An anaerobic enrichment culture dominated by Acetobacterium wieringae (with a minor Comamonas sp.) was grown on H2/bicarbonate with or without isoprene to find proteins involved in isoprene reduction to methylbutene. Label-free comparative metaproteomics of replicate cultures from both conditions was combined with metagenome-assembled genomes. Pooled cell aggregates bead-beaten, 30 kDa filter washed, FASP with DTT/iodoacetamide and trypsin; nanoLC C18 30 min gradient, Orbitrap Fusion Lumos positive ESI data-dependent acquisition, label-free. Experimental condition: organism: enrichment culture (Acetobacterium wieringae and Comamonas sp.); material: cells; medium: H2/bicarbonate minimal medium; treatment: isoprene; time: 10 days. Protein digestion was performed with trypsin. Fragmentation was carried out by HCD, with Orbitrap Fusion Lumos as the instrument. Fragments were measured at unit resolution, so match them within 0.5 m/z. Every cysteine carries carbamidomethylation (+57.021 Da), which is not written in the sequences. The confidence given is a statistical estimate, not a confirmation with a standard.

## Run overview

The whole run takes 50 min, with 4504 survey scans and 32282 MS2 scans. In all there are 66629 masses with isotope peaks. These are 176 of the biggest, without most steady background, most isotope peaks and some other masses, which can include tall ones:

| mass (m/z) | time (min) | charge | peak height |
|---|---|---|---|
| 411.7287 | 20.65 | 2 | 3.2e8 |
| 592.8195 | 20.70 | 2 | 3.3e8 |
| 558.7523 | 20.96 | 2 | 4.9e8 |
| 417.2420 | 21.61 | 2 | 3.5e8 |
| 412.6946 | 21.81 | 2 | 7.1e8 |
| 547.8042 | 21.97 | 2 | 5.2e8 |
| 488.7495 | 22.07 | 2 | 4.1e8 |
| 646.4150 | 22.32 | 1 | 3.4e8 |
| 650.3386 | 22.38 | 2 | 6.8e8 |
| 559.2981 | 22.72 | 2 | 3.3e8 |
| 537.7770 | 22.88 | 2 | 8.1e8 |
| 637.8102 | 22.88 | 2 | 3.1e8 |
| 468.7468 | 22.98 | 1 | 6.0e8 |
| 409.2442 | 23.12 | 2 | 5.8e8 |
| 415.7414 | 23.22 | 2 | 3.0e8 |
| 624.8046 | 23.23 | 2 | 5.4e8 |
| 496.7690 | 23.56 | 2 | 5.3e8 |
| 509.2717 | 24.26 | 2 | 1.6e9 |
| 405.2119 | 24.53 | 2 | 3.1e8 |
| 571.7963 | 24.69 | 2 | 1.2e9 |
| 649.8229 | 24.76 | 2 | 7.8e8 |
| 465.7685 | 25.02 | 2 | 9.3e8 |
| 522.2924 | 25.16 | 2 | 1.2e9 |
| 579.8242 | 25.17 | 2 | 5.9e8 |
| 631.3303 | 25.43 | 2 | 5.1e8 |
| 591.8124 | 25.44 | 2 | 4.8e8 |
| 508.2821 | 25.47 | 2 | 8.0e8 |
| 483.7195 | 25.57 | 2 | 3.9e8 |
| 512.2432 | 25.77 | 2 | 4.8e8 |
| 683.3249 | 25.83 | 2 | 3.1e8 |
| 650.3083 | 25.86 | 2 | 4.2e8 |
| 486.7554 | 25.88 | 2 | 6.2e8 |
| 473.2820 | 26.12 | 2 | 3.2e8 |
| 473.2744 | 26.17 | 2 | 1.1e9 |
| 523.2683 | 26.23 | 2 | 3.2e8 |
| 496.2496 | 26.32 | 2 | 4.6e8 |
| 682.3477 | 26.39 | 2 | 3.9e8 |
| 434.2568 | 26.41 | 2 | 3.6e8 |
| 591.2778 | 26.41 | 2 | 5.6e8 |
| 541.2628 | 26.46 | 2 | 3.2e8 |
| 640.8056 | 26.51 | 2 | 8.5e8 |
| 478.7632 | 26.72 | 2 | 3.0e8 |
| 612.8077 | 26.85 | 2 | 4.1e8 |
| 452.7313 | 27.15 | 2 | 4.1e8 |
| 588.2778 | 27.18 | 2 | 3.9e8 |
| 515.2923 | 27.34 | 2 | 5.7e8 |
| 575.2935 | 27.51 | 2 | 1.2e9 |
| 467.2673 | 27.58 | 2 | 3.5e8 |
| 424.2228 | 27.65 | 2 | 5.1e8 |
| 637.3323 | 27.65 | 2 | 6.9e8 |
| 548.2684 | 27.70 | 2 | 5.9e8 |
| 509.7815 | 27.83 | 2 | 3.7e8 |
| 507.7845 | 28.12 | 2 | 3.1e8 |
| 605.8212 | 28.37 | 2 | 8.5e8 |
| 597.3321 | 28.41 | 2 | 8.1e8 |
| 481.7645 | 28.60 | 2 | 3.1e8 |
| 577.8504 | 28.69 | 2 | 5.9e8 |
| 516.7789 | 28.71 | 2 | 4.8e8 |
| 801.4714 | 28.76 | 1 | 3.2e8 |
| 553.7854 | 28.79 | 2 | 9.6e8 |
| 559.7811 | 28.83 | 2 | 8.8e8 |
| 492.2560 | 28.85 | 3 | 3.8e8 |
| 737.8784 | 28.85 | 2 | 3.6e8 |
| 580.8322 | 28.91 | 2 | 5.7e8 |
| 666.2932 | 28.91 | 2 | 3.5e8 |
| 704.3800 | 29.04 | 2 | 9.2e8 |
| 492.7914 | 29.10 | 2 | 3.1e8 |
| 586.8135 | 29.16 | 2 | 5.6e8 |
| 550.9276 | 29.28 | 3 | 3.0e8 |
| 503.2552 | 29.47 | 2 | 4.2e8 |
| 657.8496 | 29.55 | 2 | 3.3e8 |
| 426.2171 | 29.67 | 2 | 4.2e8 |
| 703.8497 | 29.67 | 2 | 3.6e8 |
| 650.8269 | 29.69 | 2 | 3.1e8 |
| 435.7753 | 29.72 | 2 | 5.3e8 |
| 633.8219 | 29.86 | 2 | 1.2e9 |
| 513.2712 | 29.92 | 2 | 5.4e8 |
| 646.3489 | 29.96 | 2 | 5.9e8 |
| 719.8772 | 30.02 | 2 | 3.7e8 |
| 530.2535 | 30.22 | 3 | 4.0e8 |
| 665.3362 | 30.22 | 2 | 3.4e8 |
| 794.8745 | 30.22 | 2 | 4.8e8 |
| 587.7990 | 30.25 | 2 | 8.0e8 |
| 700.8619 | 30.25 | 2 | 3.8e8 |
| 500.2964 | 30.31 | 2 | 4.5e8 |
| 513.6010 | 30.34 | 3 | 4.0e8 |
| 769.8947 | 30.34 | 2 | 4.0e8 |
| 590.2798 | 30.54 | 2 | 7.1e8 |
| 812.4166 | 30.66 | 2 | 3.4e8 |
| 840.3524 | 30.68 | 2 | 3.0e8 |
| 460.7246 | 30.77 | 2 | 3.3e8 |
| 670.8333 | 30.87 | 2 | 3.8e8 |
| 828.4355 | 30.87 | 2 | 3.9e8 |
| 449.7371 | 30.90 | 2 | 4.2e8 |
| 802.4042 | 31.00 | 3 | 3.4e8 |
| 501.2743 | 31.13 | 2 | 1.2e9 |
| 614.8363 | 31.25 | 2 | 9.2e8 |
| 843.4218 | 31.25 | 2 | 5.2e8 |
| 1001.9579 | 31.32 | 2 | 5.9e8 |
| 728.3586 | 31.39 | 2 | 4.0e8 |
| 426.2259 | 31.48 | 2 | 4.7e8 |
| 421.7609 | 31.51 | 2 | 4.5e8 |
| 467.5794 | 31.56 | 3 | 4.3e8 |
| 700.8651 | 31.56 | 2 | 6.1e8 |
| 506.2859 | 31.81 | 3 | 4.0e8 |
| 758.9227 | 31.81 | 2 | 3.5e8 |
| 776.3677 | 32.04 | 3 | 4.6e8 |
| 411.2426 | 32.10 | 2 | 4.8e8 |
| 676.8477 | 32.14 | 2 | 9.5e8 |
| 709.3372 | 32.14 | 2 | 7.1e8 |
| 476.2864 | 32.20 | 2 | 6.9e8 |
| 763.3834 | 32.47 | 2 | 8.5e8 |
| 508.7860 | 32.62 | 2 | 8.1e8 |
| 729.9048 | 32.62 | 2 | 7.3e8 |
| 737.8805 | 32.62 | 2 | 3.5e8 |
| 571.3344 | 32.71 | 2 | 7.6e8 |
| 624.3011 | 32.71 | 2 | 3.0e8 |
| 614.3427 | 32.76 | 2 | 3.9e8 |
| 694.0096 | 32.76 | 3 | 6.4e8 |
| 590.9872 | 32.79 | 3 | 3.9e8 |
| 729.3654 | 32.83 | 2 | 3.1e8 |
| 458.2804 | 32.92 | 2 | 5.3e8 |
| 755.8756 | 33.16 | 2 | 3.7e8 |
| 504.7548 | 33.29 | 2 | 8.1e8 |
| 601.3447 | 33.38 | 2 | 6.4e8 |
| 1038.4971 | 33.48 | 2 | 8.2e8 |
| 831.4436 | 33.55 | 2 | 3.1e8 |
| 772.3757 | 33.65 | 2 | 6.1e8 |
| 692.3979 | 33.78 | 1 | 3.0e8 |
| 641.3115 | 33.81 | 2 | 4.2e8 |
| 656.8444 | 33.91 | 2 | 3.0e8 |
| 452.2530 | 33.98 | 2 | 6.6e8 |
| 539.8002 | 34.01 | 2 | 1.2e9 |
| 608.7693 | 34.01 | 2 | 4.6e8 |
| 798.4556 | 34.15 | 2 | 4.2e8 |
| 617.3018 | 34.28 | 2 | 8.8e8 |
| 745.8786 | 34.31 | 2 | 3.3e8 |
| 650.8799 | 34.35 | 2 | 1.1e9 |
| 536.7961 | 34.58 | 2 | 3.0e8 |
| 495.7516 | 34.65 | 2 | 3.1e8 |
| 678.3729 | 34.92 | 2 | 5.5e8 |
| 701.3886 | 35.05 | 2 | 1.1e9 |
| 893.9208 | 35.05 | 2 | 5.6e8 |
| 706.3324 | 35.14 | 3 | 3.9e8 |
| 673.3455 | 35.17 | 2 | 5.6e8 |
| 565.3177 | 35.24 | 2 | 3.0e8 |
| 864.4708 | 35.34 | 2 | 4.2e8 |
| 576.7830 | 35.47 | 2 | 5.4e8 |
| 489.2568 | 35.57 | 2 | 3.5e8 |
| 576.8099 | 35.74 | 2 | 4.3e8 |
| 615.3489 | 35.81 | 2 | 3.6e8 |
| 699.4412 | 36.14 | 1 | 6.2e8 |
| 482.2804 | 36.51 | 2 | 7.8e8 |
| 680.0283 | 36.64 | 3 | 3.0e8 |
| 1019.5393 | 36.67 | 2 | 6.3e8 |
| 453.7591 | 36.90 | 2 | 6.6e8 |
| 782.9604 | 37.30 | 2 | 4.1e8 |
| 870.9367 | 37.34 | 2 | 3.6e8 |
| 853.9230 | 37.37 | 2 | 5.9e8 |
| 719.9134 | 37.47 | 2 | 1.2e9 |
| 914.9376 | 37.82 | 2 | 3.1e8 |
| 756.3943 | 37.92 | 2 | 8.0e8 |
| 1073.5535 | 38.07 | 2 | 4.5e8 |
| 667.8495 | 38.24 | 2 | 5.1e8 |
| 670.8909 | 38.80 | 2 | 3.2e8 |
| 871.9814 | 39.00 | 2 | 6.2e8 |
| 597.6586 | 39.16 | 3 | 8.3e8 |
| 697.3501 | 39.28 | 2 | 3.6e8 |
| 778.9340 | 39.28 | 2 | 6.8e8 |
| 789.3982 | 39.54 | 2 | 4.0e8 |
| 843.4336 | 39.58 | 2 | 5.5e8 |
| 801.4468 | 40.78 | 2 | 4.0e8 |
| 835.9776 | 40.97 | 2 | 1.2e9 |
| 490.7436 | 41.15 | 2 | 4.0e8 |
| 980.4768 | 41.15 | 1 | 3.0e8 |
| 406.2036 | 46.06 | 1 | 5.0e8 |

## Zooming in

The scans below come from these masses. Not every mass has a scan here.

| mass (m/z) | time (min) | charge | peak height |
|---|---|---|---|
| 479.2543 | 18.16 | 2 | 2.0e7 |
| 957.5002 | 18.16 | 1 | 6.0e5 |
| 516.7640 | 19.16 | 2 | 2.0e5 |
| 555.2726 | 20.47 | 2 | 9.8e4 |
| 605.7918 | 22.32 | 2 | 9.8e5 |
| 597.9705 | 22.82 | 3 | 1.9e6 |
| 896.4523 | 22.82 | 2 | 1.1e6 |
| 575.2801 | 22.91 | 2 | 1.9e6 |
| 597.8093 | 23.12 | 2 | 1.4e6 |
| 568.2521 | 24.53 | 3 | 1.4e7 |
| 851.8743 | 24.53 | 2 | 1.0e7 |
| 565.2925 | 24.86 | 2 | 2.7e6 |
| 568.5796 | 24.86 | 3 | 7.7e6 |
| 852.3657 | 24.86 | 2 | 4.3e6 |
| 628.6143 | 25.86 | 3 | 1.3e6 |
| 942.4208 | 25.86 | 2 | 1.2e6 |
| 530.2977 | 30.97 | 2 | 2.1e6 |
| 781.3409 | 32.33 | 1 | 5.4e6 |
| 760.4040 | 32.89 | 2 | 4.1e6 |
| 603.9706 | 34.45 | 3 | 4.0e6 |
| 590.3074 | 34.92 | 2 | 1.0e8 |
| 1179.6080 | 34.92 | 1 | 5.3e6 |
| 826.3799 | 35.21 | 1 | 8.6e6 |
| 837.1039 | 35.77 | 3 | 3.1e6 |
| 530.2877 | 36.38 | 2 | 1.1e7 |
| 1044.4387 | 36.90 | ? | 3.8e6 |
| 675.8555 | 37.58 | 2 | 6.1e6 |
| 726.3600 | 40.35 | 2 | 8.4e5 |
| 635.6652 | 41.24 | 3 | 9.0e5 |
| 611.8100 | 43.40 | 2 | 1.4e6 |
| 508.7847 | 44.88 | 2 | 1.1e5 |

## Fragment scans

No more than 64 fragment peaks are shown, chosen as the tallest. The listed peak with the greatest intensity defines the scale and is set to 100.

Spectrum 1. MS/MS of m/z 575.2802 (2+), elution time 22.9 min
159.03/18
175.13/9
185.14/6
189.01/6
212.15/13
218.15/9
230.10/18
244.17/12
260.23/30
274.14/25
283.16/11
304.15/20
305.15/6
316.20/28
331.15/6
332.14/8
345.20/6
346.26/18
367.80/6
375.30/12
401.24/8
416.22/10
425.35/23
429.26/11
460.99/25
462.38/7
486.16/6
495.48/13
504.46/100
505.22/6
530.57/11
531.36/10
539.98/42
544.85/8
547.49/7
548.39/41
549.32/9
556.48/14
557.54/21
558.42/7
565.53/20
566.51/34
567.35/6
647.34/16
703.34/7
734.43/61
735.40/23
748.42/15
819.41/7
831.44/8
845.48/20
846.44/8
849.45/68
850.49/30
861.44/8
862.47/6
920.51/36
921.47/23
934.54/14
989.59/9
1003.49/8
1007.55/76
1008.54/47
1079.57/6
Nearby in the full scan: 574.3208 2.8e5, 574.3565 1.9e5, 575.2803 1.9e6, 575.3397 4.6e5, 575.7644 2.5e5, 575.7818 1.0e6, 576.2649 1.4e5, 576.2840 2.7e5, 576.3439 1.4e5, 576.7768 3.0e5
Peak assignments: 159.03 is imm. W; 212.15 is b3-H2O; 218.15 is y2; 230.10 is b3; 283.16 is b4-H2O; 346.26 is y3; 367.80 is y6(2+); 416.22 is b5; 425.35 is y7(2+); 460.99 is y8(2+); 504.46 is y9(2+); 539.98 is y10(2+); 548.39 is y5; 549.32 is y5 13C; 566.51 is precursor-H2O(2+); 734.43 is y6; 735.40 is y6 13C; 831.44 is y7-H2O; 849.45 is y7; 850.49 is y7 13C; 920.51 is y8; 921.47 is y8 13C; 1003.49 is b10; 1007.55 is y9; 1008.54 is y9 13C
Candidate sequences:
1. AASADWSDKAK | 0.99

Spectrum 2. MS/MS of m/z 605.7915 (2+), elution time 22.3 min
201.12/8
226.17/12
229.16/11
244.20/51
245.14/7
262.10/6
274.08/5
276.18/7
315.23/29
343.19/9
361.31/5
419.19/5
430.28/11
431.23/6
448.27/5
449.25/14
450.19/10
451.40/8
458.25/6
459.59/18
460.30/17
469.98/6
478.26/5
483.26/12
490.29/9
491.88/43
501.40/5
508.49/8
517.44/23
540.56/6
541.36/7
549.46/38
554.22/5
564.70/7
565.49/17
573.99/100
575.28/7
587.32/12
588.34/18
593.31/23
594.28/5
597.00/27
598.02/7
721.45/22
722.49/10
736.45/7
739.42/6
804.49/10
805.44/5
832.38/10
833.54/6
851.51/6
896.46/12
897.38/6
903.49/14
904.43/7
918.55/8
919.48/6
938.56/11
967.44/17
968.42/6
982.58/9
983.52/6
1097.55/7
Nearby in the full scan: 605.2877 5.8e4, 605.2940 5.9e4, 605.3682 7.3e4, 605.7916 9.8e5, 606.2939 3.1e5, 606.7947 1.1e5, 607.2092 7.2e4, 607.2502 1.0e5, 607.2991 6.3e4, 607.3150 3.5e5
Peak assignments: 201.12 is a2; 226.17 is y2-H2O; 229.16 is b2; 244.20 is y2; 315.23 is y3 or a3; 343.19 is b3; 361.31 is y6(2+); 430.28 is y4; 490.29 is b4; 491.88 is y8(2+); 549.46 is y9(2+); 575.28 is y5-H2O; 593.31 is y5; 594.28 is y5 13C; 597.00 is precursor-H2O(2+); 721.45 is y6; 722.49 is y6 13C; 851.51 is y7-NH3; 896.46 is b7; 897.38 is b7 13C; 967.44 is b8; 968.42 is b8 13C; 982.58 is y8; 983.52 is y8 13C; 1097.55 is y9
Candidate sequences:
1. LDNM(ox)KYDAPK | 0.99

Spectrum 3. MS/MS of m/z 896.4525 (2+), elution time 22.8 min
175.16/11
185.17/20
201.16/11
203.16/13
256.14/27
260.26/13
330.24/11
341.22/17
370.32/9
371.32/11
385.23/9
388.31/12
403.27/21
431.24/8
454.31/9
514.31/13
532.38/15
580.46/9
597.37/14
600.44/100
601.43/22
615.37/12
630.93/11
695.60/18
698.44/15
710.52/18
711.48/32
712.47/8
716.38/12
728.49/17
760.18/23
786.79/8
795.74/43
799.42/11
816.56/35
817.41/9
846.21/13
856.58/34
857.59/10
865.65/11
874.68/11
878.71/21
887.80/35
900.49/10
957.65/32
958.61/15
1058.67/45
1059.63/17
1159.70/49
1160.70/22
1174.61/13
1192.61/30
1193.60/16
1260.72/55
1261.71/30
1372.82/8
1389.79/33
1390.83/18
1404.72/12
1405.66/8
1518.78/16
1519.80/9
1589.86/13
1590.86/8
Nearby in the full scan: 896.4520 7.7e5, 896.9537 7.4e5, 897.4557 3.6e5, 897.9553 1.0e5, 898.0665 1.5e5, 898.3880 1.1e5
Peak assignments: 175.16 is a2; 185.17 is b2-H2O; 203.16 is b2; 256.14 is b3-H2O; 260.26 is y2; 370.32 is y3-H2O; 371.32 is y3-NH3; 385.23 is b4-H2O; 388.31 is y3; 403.27 is b4; 514.31 is b5-H2O; 532.38 is b5; 580.46 is y10(2+); 600.44 is y5; 601.43 is y5 13C; 615.37 is b6-H2O; 630.93 is y11(2+); 695.60 is y12(2+); 710.52 is y6-H2O; 711.48 is y6-NH3; 712.47 is y6-NH3 13C; 716.38 is b7-H2O; 728.49 is y6; 760.18 is y13(2+); 795.74 is y14(2+); 846.21 is y15(2+); 856.58 is y7; 857.59 is y7 13C; 887.80 is precursor-H2O(2+); 957.65 is y8; 958.61 is y8 13C; 1058.67 is y9; 1059.63 is y9 13C; 1159.70 is y10; 1160.70 is y10 13C; 1174.61 is b11-H2O; 1192.61 is b11; 1193.60 is b11 13C; 1260.72 is y11; 1261.71 is y11 13C; 1372.82 is y12-NH3; 1389.79 is y12; 1390.83 is y12 13C; 1404.72 is b13; 1405.66 is b13 13C; 1518.78 is y13; 1519.80 is y13 13C; 1589.86 is y14; 1590.86 is y14 13C
Candidate sequences:
1. TTAEETTTTKQPDQIK | 0.99

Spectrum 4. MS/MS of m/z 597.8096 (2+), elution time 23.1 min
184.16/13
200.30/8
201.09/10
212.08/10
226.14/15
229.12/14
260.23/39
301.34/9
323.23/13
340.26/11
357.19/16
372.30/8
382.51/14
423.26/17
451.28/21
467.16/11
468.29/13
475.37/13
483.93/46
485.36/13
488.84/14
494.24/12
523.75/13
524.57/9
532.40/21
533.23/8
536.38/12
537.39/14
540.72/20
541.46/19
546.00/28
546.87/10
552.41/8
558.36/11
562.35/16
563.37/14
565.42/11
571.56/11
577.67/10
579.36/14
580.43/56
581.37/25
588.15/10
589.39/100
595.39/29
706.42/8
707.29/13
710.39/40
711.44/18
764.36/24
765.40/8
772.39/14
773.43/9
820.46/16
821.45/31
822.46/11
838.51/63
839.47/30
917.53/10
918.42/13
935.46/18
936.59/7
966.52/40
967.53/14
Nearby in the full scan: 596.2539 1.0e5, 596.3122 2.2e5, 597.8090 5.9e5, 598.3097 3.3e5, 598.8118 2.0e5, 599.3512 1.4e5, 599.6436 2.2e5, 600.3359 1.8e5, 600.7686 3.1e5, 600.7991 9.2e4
Peak assignments: 201.09 is a2; 212.08 is b2-NH3; 229.12 is b2; 260.23 is y2; 340.26 is b3-NH3; 357.19 is b3; 423.26 is y3; 468.29 is b4-NH3 or b8(2+); 483.93 is y8(2+); 485.36 is b4; 494.24 is y4; 595.39 is y5; 710.39 is y6; 711.44 is y6 13C; 772.39 is b7; 820.46 is y7-H2O; 821.45 is y7-NH3; 822.46 is y7-NH3 13C; 838.51 is y7; 839.47 is y7 13C; 917.53 is b8-H2O; 918.42 is b8-NH3; 935.46 is b8; 936.59 is b8 13C; 966.52 is y8; 967.53 is y8 13C
Candidate sequences:
1. NNKQDTAYLK | 0.99

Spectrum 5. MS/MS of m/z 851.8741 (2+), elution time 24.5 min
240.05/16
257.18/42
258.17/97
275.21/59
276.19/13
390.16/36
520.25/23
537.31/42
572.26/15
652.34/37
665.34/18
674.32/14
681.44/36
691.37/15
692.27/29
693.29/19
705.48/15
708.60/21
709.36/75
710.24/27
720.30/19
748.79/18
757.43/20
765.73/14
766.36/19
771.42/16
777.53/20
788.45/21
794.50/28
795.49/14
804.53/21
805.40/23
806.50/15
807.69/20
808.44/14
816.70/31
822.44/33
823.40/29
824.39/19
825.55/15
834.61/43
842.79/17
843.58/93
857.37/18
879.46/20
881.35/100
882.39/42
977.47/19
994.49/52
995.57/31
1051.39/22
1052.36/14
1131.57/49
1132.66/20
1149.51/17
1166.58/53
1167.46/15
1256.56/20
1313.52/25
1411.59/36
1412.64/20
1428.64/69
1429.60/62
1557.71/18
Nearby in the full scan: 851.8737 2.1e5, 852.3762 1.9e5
Peak assignments: 257.18 is y2-H2O; 258.17 is y2-NH3; 275.21 is y2; 390.16 is y3; 520.25 is y4-NH3; 537.31 is y4; 572.26 is b6; 652.34 is y5; 691.37 is b7-H2O; 692.27 is b7-NH3; 709.36 is b7; 710.24 is b7 13C; 805.40 is b8-NH3; 806.50 is b8-NH3 13C; 816.70 is y15(2+); 822.44 is b8; 824.39 is y7; 842.79 is precursor-H2O(2+); 879.46 is b9; 881.35 is y8; 882.39 is y8 13C; 977.47 is y9-NH3; 994.49 is y9; 995.57 is y9 13C; 1051.39 is b11; 1052.36 is b11 13C; 1131.57 is y10; 1132.66 is y10 13C; 1149.51 is b12-NH3; 1166.58 is b12; 1167.46 is b12 13C; 1313.52 is b13; 1411.59 is b14-NH3; 1412.64 is b14-NH3 13C; 1428.64 is b14; 1429.60 is b14 13C
Candidate sequences:
1. ATNGNNHLGGDDFDQK | 0.99

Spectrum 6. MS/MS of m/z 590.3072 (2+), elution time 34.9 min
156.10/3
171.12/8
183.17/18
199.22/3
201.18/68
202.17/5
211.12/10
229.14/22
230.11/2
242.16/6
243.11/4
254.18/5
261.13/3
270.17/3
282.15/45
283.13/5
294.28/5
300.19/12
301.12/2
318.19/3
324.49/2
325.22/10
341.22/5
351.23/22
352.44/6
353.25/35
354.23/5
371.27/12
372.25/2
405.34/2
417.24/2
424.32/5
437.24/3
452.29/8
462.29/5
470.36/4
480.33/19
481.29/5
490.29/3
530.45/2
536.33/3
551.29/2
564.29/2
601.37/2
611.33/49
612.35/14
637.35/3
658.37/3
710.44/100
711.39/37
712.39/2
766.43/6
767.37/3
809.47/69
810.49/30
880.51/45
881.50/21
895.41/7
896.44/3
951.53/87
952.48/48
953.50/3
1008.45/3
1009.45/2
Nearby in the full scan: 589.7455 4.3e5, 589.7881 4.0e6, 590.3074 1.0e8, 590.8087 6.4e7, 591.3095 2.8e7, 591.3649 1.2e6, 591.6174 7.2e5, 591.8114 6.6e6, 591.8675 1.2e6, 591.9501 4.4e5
Peak assignments: 201.18 is a2; 211.12 is b2-H2O; 229.14 is b2; 282.15 is b3-H2O; 294.28 is y2; 300.19 is b3; 351.23 is y3; 353.25 is b4-H2O; 371.27 is b4; 372.25 is b4 13C; 405.34 is y7(2+); 452.29 is b5-H2O; 462.29 is y4-H2O; 470.36 is b5; 480.33 is y4; 481.29 is y4 13C; 551.29 is b6-H2O; 611.33 is y5; 612.35 is y5 13C; 710.44 is y6; 711.39 is y6 13C; 809.47 is y7; 810.49 is y7 13C; 880.51 is y8; 881.50 is y8 13C; 951.53 is y9; 952.48 is y9 13C
Candidate sequences:
1. EVAAVVMEGFK | 0.99

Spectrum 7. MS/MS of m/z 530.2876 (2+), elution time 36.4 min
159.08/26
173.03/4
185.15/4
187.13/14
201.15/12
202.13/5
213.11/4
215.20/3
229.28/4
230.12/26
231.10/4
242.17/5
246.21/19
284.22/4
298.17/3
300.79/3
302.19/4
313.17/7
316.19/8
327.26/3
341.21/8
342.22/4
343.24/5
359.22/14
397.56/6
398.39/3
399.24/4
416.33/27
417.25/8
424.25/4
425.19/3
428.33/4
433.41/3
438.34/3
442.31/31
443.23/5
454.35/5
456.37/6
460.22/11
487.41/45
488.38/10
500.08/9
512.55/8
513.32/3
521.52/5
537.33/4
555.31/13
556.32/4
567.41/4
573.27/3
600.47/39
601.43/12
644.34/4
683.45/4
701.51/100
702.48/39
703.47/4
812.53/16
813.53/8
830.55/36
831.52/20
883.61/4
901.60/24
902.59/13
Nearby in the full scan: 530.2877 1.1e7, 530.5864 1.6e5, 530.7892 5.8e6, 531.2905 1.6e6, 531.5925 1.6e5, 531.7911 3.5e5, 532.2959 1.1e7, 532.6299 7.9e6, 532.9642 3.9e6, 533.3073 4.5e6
Peak assignments: 159.08 is b1; 229.28 is y2-NH3; 230.12 is b2; 246.21 is y2; 300.79 is y6(2+); 341.21 is b3-H2O; 359.22 is b3 or y3; 416.33 is y4; 417.25 is y4 13C; 442.31 is b4-H2O or y9-H2O(2+); 460.22 is b4; 487.41 is y5; 488.38 is y5 13C; 555.31 is b5-H2O; 556.32 is b5-H2O 13C; 573.27 is b5; 600.47 is y6; 601.43 is y6 13C; 644.34 is b6; 701.51 is y7; 702.48 is y7 13C; 812.53 is y8-H2O; 830.55 is y8; 831.52 is y8 13C; 883.61 is y9-H2O; 901.60 is y9; 902.59 is y9 13C
Candidate sequences:
1. (carb)-DAETLAGIVK | 0.80

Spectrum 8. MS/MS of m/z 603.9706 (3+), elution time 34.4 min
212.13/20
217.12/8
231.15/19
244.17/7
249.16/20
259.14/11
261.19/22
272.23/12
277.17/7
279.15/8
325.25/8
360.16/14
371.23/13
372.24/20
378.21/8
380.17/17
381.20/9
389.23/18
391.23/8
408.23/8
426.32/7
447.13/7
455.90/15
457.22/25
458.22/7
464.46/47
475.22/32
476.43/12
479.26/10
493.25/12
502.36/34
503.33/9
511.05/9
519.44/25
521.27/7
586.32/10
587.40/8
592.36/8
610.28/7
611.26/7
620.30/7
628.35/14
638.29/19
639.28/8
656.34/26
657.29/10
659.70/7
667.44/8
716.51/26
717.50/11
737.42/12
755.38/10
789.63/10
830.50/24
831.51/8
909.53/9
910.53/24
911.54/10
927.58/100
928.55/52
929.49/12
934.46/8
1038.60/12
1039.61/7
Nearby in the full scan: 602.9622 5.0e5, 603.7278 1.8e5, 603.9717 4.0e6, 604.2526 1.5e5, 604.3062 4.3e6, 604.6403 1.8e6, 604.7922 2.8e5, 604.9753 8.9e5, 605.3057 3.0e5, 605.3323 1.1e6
Peak assignments: 244.17 is y2-NH3; 249.16 is a2; 259.14 is b2-H2O; 261.19 is y2; 277.17 is b2; 360.16 is b3-H2O; 371.23 is y3-H2O; 372.24 is y3-NH3; 378.21 is b3; 389.23 is y3; 464.46 is y8(2+); 475.22 is b4-H2O; 493.25 is b4; 502.36 is y4; 503.33 is y4 13C; 628.35 is a5; 638.29 is b5-H2O; 639.28 is b5-H2O 13C; 656.34 is b5; 657.29 is b5 13C; 659.70 is y11(2+); 716.51 is y6; 717.50 is y6 13C; 737.42 is b6-H2O; 755.38 is b6; 830.50 is y7; 831.51 is y7 13C; 909.53 is y8-H2O; 910.53 is y8-NH3; 911.54 is y8-NH3 13C; 927.58 is y8; 928.55 is y8 13C; 1038.60 is y9-NH3; 1039.61 is y9-NH3 13C
Candidate sequences:
1. EFTDYVQPNLTLQNK | 0.99

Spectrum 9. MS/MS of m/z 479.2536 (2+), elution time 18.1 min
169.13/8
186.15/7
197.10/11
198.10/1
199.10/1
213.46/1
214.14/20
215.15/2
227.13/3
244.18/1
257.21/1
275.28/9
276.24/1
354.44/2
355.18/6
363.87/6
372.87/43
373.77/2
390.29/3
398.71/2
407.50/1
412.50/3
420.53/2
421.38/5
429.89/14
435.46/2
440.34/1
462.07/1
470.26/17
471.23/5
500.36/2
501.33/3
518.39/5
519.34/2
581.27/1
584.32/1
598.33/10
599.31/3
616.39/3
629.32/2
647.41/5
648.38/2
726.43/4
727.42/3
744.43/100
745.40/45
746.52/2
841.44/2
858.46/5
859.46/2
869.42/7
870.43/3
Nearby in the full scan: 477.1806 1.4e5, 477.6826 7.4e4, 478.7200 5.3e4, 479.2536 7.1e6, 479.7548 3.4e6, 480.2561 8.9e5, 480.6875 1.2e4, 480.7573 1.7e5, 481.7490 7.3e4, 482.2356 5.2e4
Peak assignments: 186.15 is a2; 197.10 is b2-NH3; 214.14 is b2; 275.28 is y2; 372.87 is y6(2+); 390.29 is y3; 429.89 is y7(2+); 470.26 is precursor-H2O(2+); 501.33 is y4-NH3; 518.39 is y4; 519.34 is y4 13C; 647.41 is y5; 648.38 is y5 13C; 726.43 is y6-H2O; 744.43 is y6; 745.40 is y6 13C; 858.46 is y7; 859.46 is y7 13C
Candidate sequences:
1. VNPEQDKK | 0.99

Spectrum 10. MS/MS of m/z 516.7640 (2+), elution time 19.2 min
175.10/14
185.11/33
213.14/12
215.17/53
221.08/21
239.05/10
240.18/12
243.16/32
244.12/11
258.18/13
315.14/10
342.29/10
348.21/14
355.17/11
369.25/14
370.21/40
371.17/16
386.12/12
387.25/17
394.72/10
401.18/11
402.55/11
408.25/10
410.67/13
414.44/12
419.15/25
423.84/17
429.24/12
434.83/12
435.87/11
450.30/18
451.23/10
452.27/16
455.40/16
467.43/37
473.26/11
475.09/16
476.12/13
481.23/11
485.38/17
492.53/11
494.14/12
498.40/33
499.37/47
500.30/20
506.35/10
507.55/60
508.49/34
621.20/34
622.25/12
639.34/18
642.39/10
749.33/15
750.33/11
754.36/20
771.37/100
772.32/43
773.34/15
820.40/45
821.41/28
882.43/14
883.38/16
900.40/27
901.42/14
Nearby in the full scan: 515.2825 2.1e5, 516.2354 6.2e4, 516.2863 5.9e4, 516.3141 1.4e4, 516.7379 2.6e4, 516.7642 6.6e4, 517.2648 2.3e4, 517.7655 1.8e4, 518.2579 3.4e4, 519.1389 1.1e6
Peak assignments: 185.11 is a2; 213.14 is b2; 410.67 is y7(2+); 467.43 is y8(2+); 506.35 is y4; 507.55 is precursor-H2O(2+); 621.20 is y5; 622.25 is y5 13C; 642.39 is b6; 749.33 is y6; 754.36 is b7-NH3; 771.37 is b7; 772.32 is b7 13C; 820.40 is y7; 821.41 is y7 13C
Candidate sequences:
1. VIAKN(deam)DEDK | 0.98

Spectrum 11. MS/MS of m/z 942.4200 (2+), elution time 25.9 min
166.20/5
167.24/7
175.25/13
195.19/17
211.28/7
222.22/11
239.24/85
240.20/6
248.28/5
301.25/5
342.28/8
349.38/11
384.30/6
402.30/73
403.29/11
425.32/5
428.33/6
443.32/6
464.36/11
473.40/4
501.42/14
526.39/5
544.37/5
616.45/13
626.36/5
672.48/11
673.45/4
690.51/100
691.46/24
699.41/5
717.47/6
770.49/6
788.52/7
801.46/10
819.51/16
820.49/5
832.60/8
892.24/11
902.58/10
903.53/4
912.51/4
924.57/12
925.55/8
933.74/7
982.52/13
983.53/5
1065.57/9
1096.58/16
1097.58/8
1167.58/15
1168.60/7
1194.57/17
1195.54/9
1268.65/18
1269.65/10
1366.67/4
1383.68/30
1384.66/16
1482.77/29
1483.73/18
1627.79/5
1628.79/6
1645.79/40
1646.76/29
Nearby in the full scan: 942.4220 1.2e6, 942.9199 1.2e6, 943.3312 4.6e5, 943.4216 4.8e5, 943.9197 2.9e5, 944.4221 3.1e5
Peak assignments: 211.28 is a2; 222.22 is b2-NH3; 239.24 is b2; 248.28 is y2; 349.38 is y3; 384.30 is b3-H2O; 402.30 is b3; 403.29 is b3 13C; 464.36 is y4; 473.40 is a4; 501.42 is b4; 616.45 is b5; 672.48 is y6-H2O; 690.51 is y6; 691.46 is y6 13C; 699.41 is b6-H2O; 717.47 is b6; 770.49 is b7-H2O; 788.52 is b7; 801.46 is y7-H2O; 819.51 is y7; 820.49 is y7 13C; 892.24 is y15(2+); 902.58 is b8; 903.53 is b8 13C; 933.74 is precursor-H2O(2+); 982.52 is y8; 983.53 is y8 13C; 1065.57 is b9; 1096.58 is y9; 1097.58 is y9 13C; 1167.58 is y10; 1168.60 is y10 13C; 1194.57 is b10; 1195.54 is b10 13C; 1268.65 is y11; 1269.65 is y11 13C; 1366.67 is y12-NH3; 1383.68 is y12; 1384.66 is y12 13C; 1482.77 is y13; 1483.73 is y13 13C; 1627.79 is y14-H2O; 1645.79 is y14; 1646.76 is y14 13C
Candidate sequences:
1. THYVDTANYEPEDTTK | 0.99

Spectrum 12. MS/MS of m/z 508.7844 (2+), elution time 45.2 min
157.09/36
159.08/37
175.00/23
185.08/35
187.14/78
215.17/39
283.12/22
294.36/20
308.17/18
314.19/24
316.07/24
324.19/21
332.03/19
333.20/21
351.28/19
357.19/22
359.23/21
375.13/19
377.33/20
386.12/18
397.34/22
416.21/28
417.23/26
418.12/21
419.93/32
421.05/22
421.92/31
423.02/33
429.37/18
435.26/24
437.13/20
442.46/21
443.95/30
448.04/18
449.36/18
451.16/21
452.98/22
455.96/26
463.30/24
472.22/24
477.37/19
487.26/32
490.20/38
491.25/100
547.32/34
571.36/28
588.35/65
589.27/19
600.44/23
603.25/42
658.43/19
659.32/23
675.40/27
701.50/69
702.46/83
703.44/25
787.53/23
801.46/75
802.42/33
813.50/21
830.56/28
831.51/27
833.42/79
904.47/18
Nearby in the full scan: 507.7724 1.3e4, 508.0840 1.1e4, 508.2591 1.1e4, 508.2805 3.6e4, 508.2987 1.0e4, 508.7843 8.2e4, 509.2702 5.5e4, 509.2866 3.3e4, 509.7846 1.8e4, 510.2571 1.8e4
Peak assignments: 159.08 is a2; 187.14 is b2; 316.07 is b3; 351.28 is y7(2+); 359.23 is y3; 416.21 is y4 or y8(2+); 417.23 is b4; 487.26 is y5; 600.44 is y6; 658.43 is b7; 701.50 is y7; 813.50 is y8-NH3; 830.56 is y8
Candidate sequences:
1. DAETLAGIVK | 0.99

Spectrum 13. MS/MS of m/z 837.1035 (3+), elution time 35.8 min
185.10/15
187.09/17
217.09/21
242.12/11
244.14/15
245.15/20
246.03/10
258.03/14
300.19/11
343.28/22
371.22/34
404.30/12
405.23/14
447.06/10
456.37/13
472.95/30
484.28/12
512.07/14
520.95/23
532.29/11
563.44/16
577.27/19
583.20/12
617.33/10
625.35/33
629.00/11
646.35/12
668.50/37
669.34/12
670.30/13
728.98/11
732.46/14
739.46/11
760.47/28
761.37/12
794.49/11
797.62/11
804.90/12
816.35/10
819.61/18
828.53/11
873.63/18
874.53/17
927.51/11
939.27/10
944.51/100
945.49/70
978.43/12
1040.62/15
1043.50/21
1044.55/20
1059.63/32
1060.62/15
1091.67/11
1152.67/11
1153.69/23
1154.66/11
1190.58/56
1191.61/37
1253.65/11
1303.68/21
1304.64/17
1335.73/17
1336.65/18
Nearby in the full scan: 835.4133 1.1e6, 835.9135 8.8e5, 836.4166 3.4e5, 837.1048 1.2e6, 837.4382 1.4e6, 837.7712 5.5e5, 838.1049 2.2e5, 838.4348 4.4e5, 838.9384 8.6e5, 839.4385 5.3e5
Peak assignments: 217.09 is a2; 245.15 is b2; 404.30 is y3; 472.95 is y8(2+); 520.95 is b9(2+); 577.27 is b10(2+); 646.35 is a6; 668.50 is b12-H2O(2+); 732.46 is y6; 927.51 is y8-NH3; 939.27 is b8; 944.51 is y8; 945.49 is y8 13C; 1040.62 is b9; 1043.50 is y9; 1153.69 is b10; 1154.66 is b10 13C; 1335.73 is b12-H2O
Candidate sequences:
1. MLIDNSHQTLVTIVPDNTLQEK | 0.90

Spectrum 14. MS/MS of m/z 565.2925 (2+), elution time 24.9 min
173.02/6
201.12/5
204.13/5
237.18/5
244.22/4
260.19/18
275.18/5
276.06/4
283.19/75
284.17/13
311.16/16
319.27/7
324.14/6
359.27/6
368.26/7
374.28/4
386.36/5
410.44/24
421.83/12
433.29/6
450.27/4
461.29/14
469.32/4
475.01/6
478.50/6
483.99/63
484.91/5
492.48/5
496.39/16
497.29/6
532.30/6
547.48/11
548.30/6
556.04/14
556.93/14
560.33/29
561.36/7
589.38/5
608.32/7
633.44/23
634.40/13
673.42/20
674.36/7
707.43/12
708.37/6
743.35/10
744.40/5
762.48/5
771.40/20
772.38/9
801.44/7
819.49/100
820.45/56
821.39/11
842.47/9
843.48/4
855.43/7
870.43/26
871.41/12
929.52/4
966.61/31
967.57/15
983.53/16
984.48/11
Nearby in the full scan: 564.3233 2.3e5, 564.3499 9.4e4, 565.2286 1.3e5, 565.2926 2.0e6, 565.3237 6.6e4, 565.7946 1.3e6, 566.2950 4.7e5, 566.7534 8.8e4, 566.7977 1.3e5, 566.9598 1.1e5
Peak assignments: 260.19 is y2; 283.19 is a2; 311.16 is b2; 359.27 is y3; 368.26 is b3; 410.44 is y7(2+); 483.99 is y8(2+); 496.39 is y4; 497.29 is b4; 633.44 is y5; 743.35 is a6; 762.48 is y6; 771.40 is b6; 772.38 is b6 13C; 801.44 is y7-H2O; 819.49 is y7; 820.45 is y7 13C; 842.47 is a7; 870.43 is b7; 871.41 is b7 13C; 966.61 is y8; 967.57 is y8 13C; 983.53 is b8; 984.48 is b8 13C
Candidate sequences:
1. YFGEHHVLK | 0.99

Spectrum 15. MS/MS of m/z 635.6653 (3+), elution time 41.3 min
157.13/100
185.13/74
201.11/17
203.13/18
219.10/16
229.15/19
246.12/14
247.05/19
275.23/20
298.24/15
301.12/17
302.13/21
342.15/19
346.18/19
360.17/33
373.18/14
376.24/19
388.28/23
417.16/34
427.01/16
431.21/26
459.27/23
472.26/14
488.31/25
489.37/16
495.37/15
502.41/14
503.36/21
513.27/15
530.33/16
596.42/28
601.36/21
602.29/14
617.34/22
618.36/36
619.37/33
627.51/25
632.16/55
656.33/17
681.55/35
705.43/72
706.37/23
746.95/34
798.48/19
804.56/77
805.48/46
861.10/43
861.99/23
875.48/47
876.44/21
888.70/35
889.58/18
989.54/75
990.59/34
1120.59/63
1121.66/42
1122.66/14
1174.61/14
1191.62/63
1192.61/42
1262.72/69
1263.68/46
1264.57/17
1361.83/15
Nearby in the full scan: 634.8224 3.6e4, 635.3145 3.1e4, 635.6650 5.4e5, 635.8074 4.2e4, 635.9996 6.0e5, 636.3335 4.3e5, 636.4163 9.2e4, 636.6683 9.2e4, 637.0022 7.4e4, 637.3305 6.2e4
Peak assignments: 157.13 is a2; 185.13 is b2; 275.23 is y2; 298.24 is b3; 388.28 is y3; 495.37 is y9(2+); 503.36 is y4; 596.42 is y11(2+); 618.36 is y5; 632.16 is y12(2+); 681.55 is y13(2+); 705.43 is y6; 706.37 is y6 13C; 746.95 is y14(2+); 804.56 is y7 or y15(2+); 861.10 is y16(2+); 875.48 is y8; 876.44 is y8 13C; 989.54 is y9; 990.59 is y9 13C; 1120.59 is y10; 1121.66 is y10 13C; 1174.61 is y11-NH3; 1191.62 is y11; 1192.61 is y11 13C; 1262.72 is y12; 1263.68 is y12 13C; 1361.83 is y13
Candidate sequences:
1. ALLDMVAAMNAVSDDIKK | 0.99

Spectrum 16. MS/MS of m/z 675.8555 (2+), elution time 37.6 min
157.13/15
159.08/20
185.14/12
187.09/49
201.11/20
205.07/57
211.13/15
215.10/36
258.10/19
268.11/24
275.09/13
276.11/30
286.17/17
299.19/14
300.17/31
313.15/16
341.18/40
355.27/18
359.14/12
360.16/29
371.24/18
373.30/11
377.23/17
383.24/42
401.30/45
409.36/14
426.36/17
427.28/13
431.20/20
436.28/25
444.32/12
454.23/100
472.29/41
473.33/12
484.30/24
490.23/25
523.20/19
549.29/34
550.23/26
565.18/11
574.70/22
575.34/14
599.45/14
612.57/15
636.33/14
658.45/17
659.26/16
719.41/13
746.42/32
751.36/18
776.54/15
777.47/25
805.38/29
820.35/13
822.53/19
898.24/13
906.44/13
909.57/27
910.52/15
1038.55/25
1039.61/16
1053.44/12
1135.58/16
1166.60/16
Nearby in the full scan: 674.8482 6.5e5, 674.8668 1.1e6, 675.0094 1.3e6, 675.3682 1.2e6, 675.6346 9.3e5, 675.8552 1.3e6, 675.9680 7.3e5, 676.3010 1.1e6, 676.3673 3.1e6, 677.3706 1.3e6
Peak assignments: 157.13 is a2 or y1-H2O; 185.14 is b2; 300.17 is y5(2+); 313.15 is b3; 371.24 is y3; 484.30 is y4; 599.45 is y5; 746.42 is y6; 909.57 is y7; 910.52 is y7 13C; 1038.55 is y8; 1039.61 is y8 13C; 1166.60 is y9
Candidate sequences:
1. ALQEYFDLPVR | 0.90

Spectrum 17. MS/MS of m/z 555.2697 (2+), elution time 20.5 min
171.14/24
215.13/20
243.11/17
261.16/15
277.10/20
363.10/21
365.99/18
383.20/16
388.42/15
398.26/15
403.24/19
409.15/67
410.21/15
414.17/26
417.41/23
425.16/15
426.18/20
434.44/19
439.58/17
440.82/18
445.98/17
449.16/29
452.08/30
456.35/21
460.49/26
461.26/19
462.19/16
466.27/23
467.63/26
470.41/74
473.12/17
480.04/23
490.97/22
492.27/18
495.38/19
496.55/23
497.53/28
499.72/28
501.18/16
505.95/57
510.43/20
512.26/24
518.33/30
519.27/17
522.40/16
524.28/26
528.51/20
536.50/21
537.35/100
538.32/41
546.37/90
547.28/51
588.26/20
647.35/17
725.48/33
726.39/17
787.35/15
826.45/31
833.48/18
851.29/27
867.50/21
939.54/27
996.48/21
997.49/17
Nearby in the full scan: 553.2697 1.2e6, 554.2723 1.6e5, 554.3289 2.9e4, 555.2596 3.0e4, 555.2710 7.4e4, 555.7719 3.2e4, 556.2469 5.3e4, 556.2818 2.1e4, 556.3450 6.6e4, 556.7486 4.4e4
Peak assignments: 171.14 is b2; 277.10 is y3; 414.17 is y4; 470.41 is y9(2+); 501.18 is y5; 505.95 is y10(2+); 522.40 is b5; 546.37 is precursor-H2O(2+); 588.26 is y6; 725.48 is y7; 726.39 is y7 13C; 826.45 is y8; 833.48 is b8; 939.54 is y9
Candidate sequences:
1. VALTHSSHSGN | 0.99

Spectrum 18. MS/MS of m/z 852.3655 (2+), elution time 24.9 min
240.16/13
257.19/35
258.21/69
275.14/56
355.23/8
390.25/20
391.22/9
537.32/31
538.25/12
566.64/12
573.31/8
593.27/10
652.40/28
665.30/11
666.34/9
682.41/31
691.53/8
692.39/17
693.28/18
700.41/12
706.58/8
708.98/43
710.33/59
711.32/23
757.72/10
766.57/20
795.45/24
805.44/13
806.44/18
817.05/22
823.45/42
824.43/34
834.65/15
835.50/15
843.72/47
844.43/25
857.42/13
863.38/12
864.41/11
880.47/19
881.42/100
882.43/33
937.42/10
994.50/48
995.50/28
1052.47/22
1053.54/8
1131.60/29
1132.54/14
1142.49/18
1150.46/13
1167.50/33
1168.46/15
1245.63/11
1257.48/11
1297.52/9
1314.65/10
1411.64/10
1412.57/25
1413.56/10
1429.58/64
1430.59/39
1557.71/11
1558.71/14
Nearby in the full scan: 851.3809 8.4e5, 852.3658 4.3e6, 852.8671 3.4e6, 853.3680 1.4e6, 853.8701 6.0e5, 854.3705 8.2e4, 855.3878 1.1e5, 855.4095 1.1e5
Compared with scan 5, the neutral mass is about 0.98 Da heavier. Shared peaks include scan 5's y3, y4, y5, y7, y8, y9, y10 and y15(2+).
Peak assignments: 257.19 is y2-H2O; 258.21 is y2-NH3; 275.14 is y2; 390.25 is y3; 537.32 is y4; 538.25 is y4 13C; 573.31 is b6; 652.40 is y5; 692.39 is b7-H2O; 693.28 is b7-NH3; 708.98 is y13(2+); 710.33 is b7; 711.32 is b7 13C; 766.57 is y14(2+); 795.45 is a8; 805.44 is b8-H2O; 806.44 is b8-NH3; 817.05 is y15(2+); 823.45 is b8; 824.43 is y7; 843.72 is precursor-H2O(2+); 863.38 is b9-NH3 or y8-H2O; 880.47 is b9; 881.42 is y8; 882.43 is y8 13C; 937.42 is b10; 994.50 is y9; 995.50 is y9 13C; 1052.47 is b11; 1053.54 is b11 13C; 1131.60 is y10; 1132.54 is y10 13C; 1150.46 is b12-NH3; 1167.50 is b12; 1168.46 is b12 13C; 1245.63 is y11; 1297.52 is b13-NH3; 1314.65 is b13; 1411.64 is b14-H2O; 1412.57 is b14-NH3; 1413.56 is b14-NH3 13C; 1429.58 is b14; 1430.59 is b14 13C; 1557.71 is b15
Candidate sequences:
1. ATN(deam)GNNHLGGDDFDQK | 0.90
2. ATNGN(deam)NHLGGDDFDQK | 0.10
Same sequence; the site is what is uncertain.

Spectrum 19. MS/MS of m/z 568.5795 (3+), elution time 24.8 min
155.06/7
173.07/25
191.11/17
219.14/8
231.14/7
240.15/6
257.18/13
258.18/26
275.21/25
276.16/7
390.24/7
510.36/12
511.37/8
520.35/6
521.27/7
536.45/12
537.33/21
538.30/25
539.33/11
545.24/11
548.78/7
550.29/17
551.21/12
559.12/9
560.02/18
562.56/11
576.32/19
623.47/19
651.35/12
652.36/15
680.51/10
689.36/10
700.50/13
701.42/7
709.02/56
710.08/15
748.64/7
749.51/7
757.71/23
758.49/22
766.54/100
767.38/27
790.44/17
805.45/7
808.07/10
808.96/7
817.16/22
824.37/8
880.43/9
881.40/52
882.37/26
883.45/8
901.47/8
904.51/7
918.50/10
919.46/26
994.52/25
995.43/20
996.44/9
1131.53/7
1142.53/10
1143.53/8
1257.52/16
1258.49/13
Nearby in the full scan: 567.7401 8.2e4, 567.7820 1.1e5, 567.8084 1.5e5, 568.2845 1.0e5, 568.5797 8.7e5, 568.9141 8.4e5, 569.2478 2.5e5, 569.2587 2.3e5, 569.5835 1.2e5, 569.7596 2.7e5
Same neutral mass as scan 18, at another charge and at about the same time. The peaks in common include that scan's y5, y7, y8, y9, y10, y13(2+), y14(2+) and y15(2+).
Peak assignments: 155.06 is b2-H2O; 173.07 is b2; 257.18 is y2-H2O; 258.18 is y2-NH3; 275.21 is y2; 390.24 is y3; 520.35 is y4-NH3; 537.33 is y4; 545.24 is a6 or y15(3+); 623.47 is y11(2+); 652.36 is y5; 680.51 is y12(2+); 709.02 is y13(2+); 766.54 is y14(2+); 767.38 is y6; 805.45 is b8-H2O; 808.07 is y15-H2O(2+); 817.16 is y15(2+); 824.37 is y7; 880.43 is b9; 881.40 is y8; 882.37 is y8 13C; 919.46 is b10-H2O; 994.52 is y9; 1131.53 is y10
Candidate sequences:
1. ATN(deam)GNNHLGGDDFDQK | 0.85
2. ATNGN(deam)NHLGGDDFDQK | 0.10
Same sequence; the site is what is uncertain.

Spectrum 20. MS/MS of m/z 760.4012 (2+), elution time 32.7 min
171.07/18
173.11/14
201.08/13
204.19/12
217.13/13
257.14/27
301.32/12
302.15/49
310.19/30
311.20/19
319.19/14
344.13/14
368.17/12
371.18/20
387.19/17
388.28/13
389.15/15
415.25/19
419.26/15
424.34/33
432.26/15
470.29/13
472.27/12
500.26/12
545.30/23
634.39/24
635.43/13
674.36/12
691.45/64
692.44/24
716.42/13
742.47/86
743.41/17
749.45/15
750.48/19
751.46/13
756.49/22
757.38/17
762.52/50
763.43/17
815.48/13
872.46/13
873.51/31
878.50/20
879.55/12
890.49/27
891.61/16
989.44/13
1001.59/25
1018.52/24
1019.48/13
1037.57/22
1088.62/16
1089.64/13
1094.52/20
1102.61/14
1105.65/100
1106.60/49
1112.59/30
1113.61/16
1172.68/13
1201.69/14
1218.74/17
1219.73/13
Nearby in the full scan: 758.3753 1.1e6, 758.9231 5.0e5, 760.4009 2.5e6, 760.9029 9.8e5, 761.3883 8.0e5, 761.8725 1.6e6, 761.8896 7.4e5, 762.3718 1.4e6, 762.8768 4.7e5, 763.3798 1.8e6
Peak assignments: 171.07 is b2; 302.15 is b3; 310.19 is y2; 387.19 is a4; 415.25 is b4; 424.34 is y3; 634.39 is y5; 635.43 is y5 13C; 674.36 is y6-NH3; 691.45 is y6; 692.44 is y6 13C; 762.52 is y7; 763.43 is y7 13C; 873.51 is y8-NH3; 890.49 is y8; 891.61 is y8 13C; 1018.52 is y9; 1019.48 is y9 13C; 1105.65 is y10; 1106.60 is y10 13C; 1201.69 is y11-NH3; 1218.74 is y11; 1219.73 is y11 13C
Candidate sequences:
1. IGMISQQAGPLNYK | 0.99

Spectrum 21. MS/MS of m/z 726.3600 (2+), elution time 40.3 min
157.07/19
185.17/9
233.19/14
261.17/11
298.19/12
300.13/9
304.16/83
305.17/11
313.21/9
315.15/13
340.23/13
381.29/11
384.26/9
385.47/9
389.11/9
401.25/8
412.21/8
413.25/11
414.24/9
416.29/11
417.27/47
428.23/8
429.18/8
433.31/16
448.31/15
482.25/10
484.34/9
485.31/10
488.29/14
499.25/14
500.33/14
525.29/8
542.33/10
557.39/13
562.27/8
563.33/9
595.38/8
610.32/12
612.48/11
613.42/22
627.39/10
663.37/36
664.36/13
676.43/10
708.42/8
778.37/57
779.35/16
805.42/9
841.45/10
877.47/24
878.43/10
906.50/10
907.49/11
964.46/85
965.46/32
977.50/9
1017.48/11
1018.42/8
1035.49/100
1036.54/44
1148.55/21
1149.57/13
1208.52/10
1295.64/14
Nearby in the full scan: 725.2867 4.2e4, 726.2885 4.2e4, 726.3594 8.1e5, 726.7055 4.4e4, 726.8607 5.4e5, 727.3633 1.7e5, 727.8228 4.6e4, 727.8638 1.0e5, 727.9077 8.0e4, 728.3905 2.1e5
Peak assignments: 157.07 is b1; 304.16 is b2; 417.27 is b3; 433.31 is y4; 488.29 is b4; 557.39 is b5-H2O; 562.27 is y5; 663.37 is y6; 664.36 is y6 13C; 778.37 is y7; 779.35 is y7 13C; 877.47 is y8; 878.43 is y8 13C; 964.46 is y9; 965.46 is y9 13C; 1017.48 is y10-H2O; 1035.49 is y10; 1036.54 is y10 13C; 1148.55 is y11; 1149.57 is y11 13C; 1295.64 is y12
Candidate sequences:
1. (carb)-IFIASVDTESGNR | 0.90

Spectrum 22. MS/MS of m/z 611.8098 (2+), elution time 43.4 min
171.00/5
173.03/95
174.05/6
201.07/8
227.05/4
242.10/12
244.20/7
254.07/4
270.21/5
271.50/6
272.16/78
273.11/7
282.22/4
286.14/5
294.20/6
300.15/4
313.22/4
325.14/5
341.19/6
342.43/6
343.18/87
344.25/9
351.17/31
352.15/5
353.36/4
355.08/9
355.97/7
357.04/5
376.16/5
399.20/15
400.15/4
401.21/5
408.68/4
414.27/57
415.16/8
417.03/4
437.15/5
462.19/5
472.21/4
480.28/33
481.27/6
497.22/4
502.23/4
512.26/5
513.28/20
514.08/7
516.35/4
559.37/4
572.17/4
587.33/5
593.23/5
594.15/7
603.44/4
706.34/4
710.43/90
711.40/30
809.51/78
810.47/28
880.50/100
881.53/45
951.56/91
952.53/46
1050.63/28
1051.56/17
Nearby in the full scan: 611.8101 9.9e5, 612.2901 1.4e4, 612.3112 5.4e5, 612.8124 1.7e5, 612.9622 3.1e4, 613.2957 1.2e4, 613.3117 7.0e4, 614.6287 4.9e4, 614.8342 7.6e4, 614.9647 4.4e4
Against scan 6, this peptide measures about 43.01 Da heavier. Shared peaks include scan 6's y2, y3, y4, y6, y7, y8 and y9. Shifted by that mass: that scan's b2 to 272.16, b3 to 343.18, b4 to 414.27, b5 to 513.28.
Peak assignments: 173.03 is b1; 244.20 is a2; 254.07 is b2-H2O; 272.16 is b2; 294.20 is y2; 325.14 is b3-H2O; 343.18 is b3; 351.17 is y3; 352.15 is y3 13C; 414.27 is b4; 415.16 is b4 13C; 462.19 is y4-H2O; 480.28 is y4; 481.27 is y4 13C; 513.28 is b5; 593.23 is y5-H2O; 710.43 is y6; 711.40 is y6 13C; 809.51 is y7; 810.47 is y7 13C; 880.50 is y8; 881.53 is y8 13C; 951.56 is y9; 952.53 is y9 13C; 1050.63 is y10; 1051.56 is y10 13C
Candidate sequences:
1. (carb)-EVAAVVMEGFK | 0.90

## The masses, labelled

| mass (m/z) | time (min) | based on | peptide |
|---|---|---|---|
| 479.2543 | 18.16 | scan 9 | VNPEQDKK |
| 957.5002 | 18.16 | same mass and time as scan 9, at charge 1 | VNPEQDKK |
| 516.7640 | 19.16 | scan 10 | VIAKN(deam)DEDK |
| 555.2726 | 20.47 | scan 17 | VALTHSSHSGN |
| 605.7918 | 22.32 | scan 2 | LDNM(ox)KYDAPK |
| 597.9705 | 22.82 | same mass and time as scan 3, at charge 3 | TTAEETTTTKQPDQIK |
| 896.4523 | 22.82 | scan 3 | TTAEETTTTKQPDQIK |
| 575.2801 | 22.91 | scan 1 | AASADWSDKAK |
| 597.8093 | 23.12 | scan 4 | NNKQDTAYLK |
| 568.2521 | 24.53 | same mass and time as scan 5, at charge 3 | ATNGNNHLGGDDFDQK |
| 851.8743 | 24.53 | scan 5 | ATNGNNHLGGDDFDQK |
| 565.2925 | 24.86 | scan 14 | YFGEHHVLK |
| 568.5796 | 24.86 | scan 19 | ATN(deam)GNNHLGGDDFDQK (site uncertain) |
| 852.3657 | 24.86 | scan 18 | ATN(deam)GNNHLGGDDFDQK (site uncertain) |
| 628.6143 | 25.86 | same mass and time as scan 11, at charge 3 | THYVDTANYEPEDTTK |
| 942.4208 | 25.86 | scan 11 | THYVDTANYEPEDTTK |
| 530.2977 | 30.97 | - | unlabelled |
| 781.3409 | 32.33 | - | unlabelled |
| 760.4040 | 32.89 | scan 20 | IGMISQQAGPLNYK |
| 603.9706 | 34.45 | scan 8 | EFTDYVQPNLTLQNK |
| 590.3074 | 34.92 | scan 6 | EVAAVVMEGFK |
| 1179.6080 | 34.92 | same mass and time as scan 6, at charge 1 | EVAAVVMEGFK |
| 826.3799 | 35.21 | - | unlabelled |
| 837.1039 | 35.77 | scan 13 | MLIDNSHQTLVTIVPDNTLQEK |
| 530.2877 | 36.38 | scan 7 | (carb)-DAETLAGIVK (uncertain) |
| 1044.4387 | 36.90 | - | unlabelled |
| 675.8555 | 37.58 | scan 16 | ALQEYFDLPVR |
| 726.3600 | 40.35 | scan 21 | (carb)-IFIASVDTESGNR |
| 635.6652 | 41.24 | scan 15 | ALLDMVAAMNAVSDDIKK |
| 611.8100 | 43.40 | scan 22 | (carb)-EVAAVVMEGFK |
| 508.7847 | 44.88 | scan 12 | DAETLAGIVK |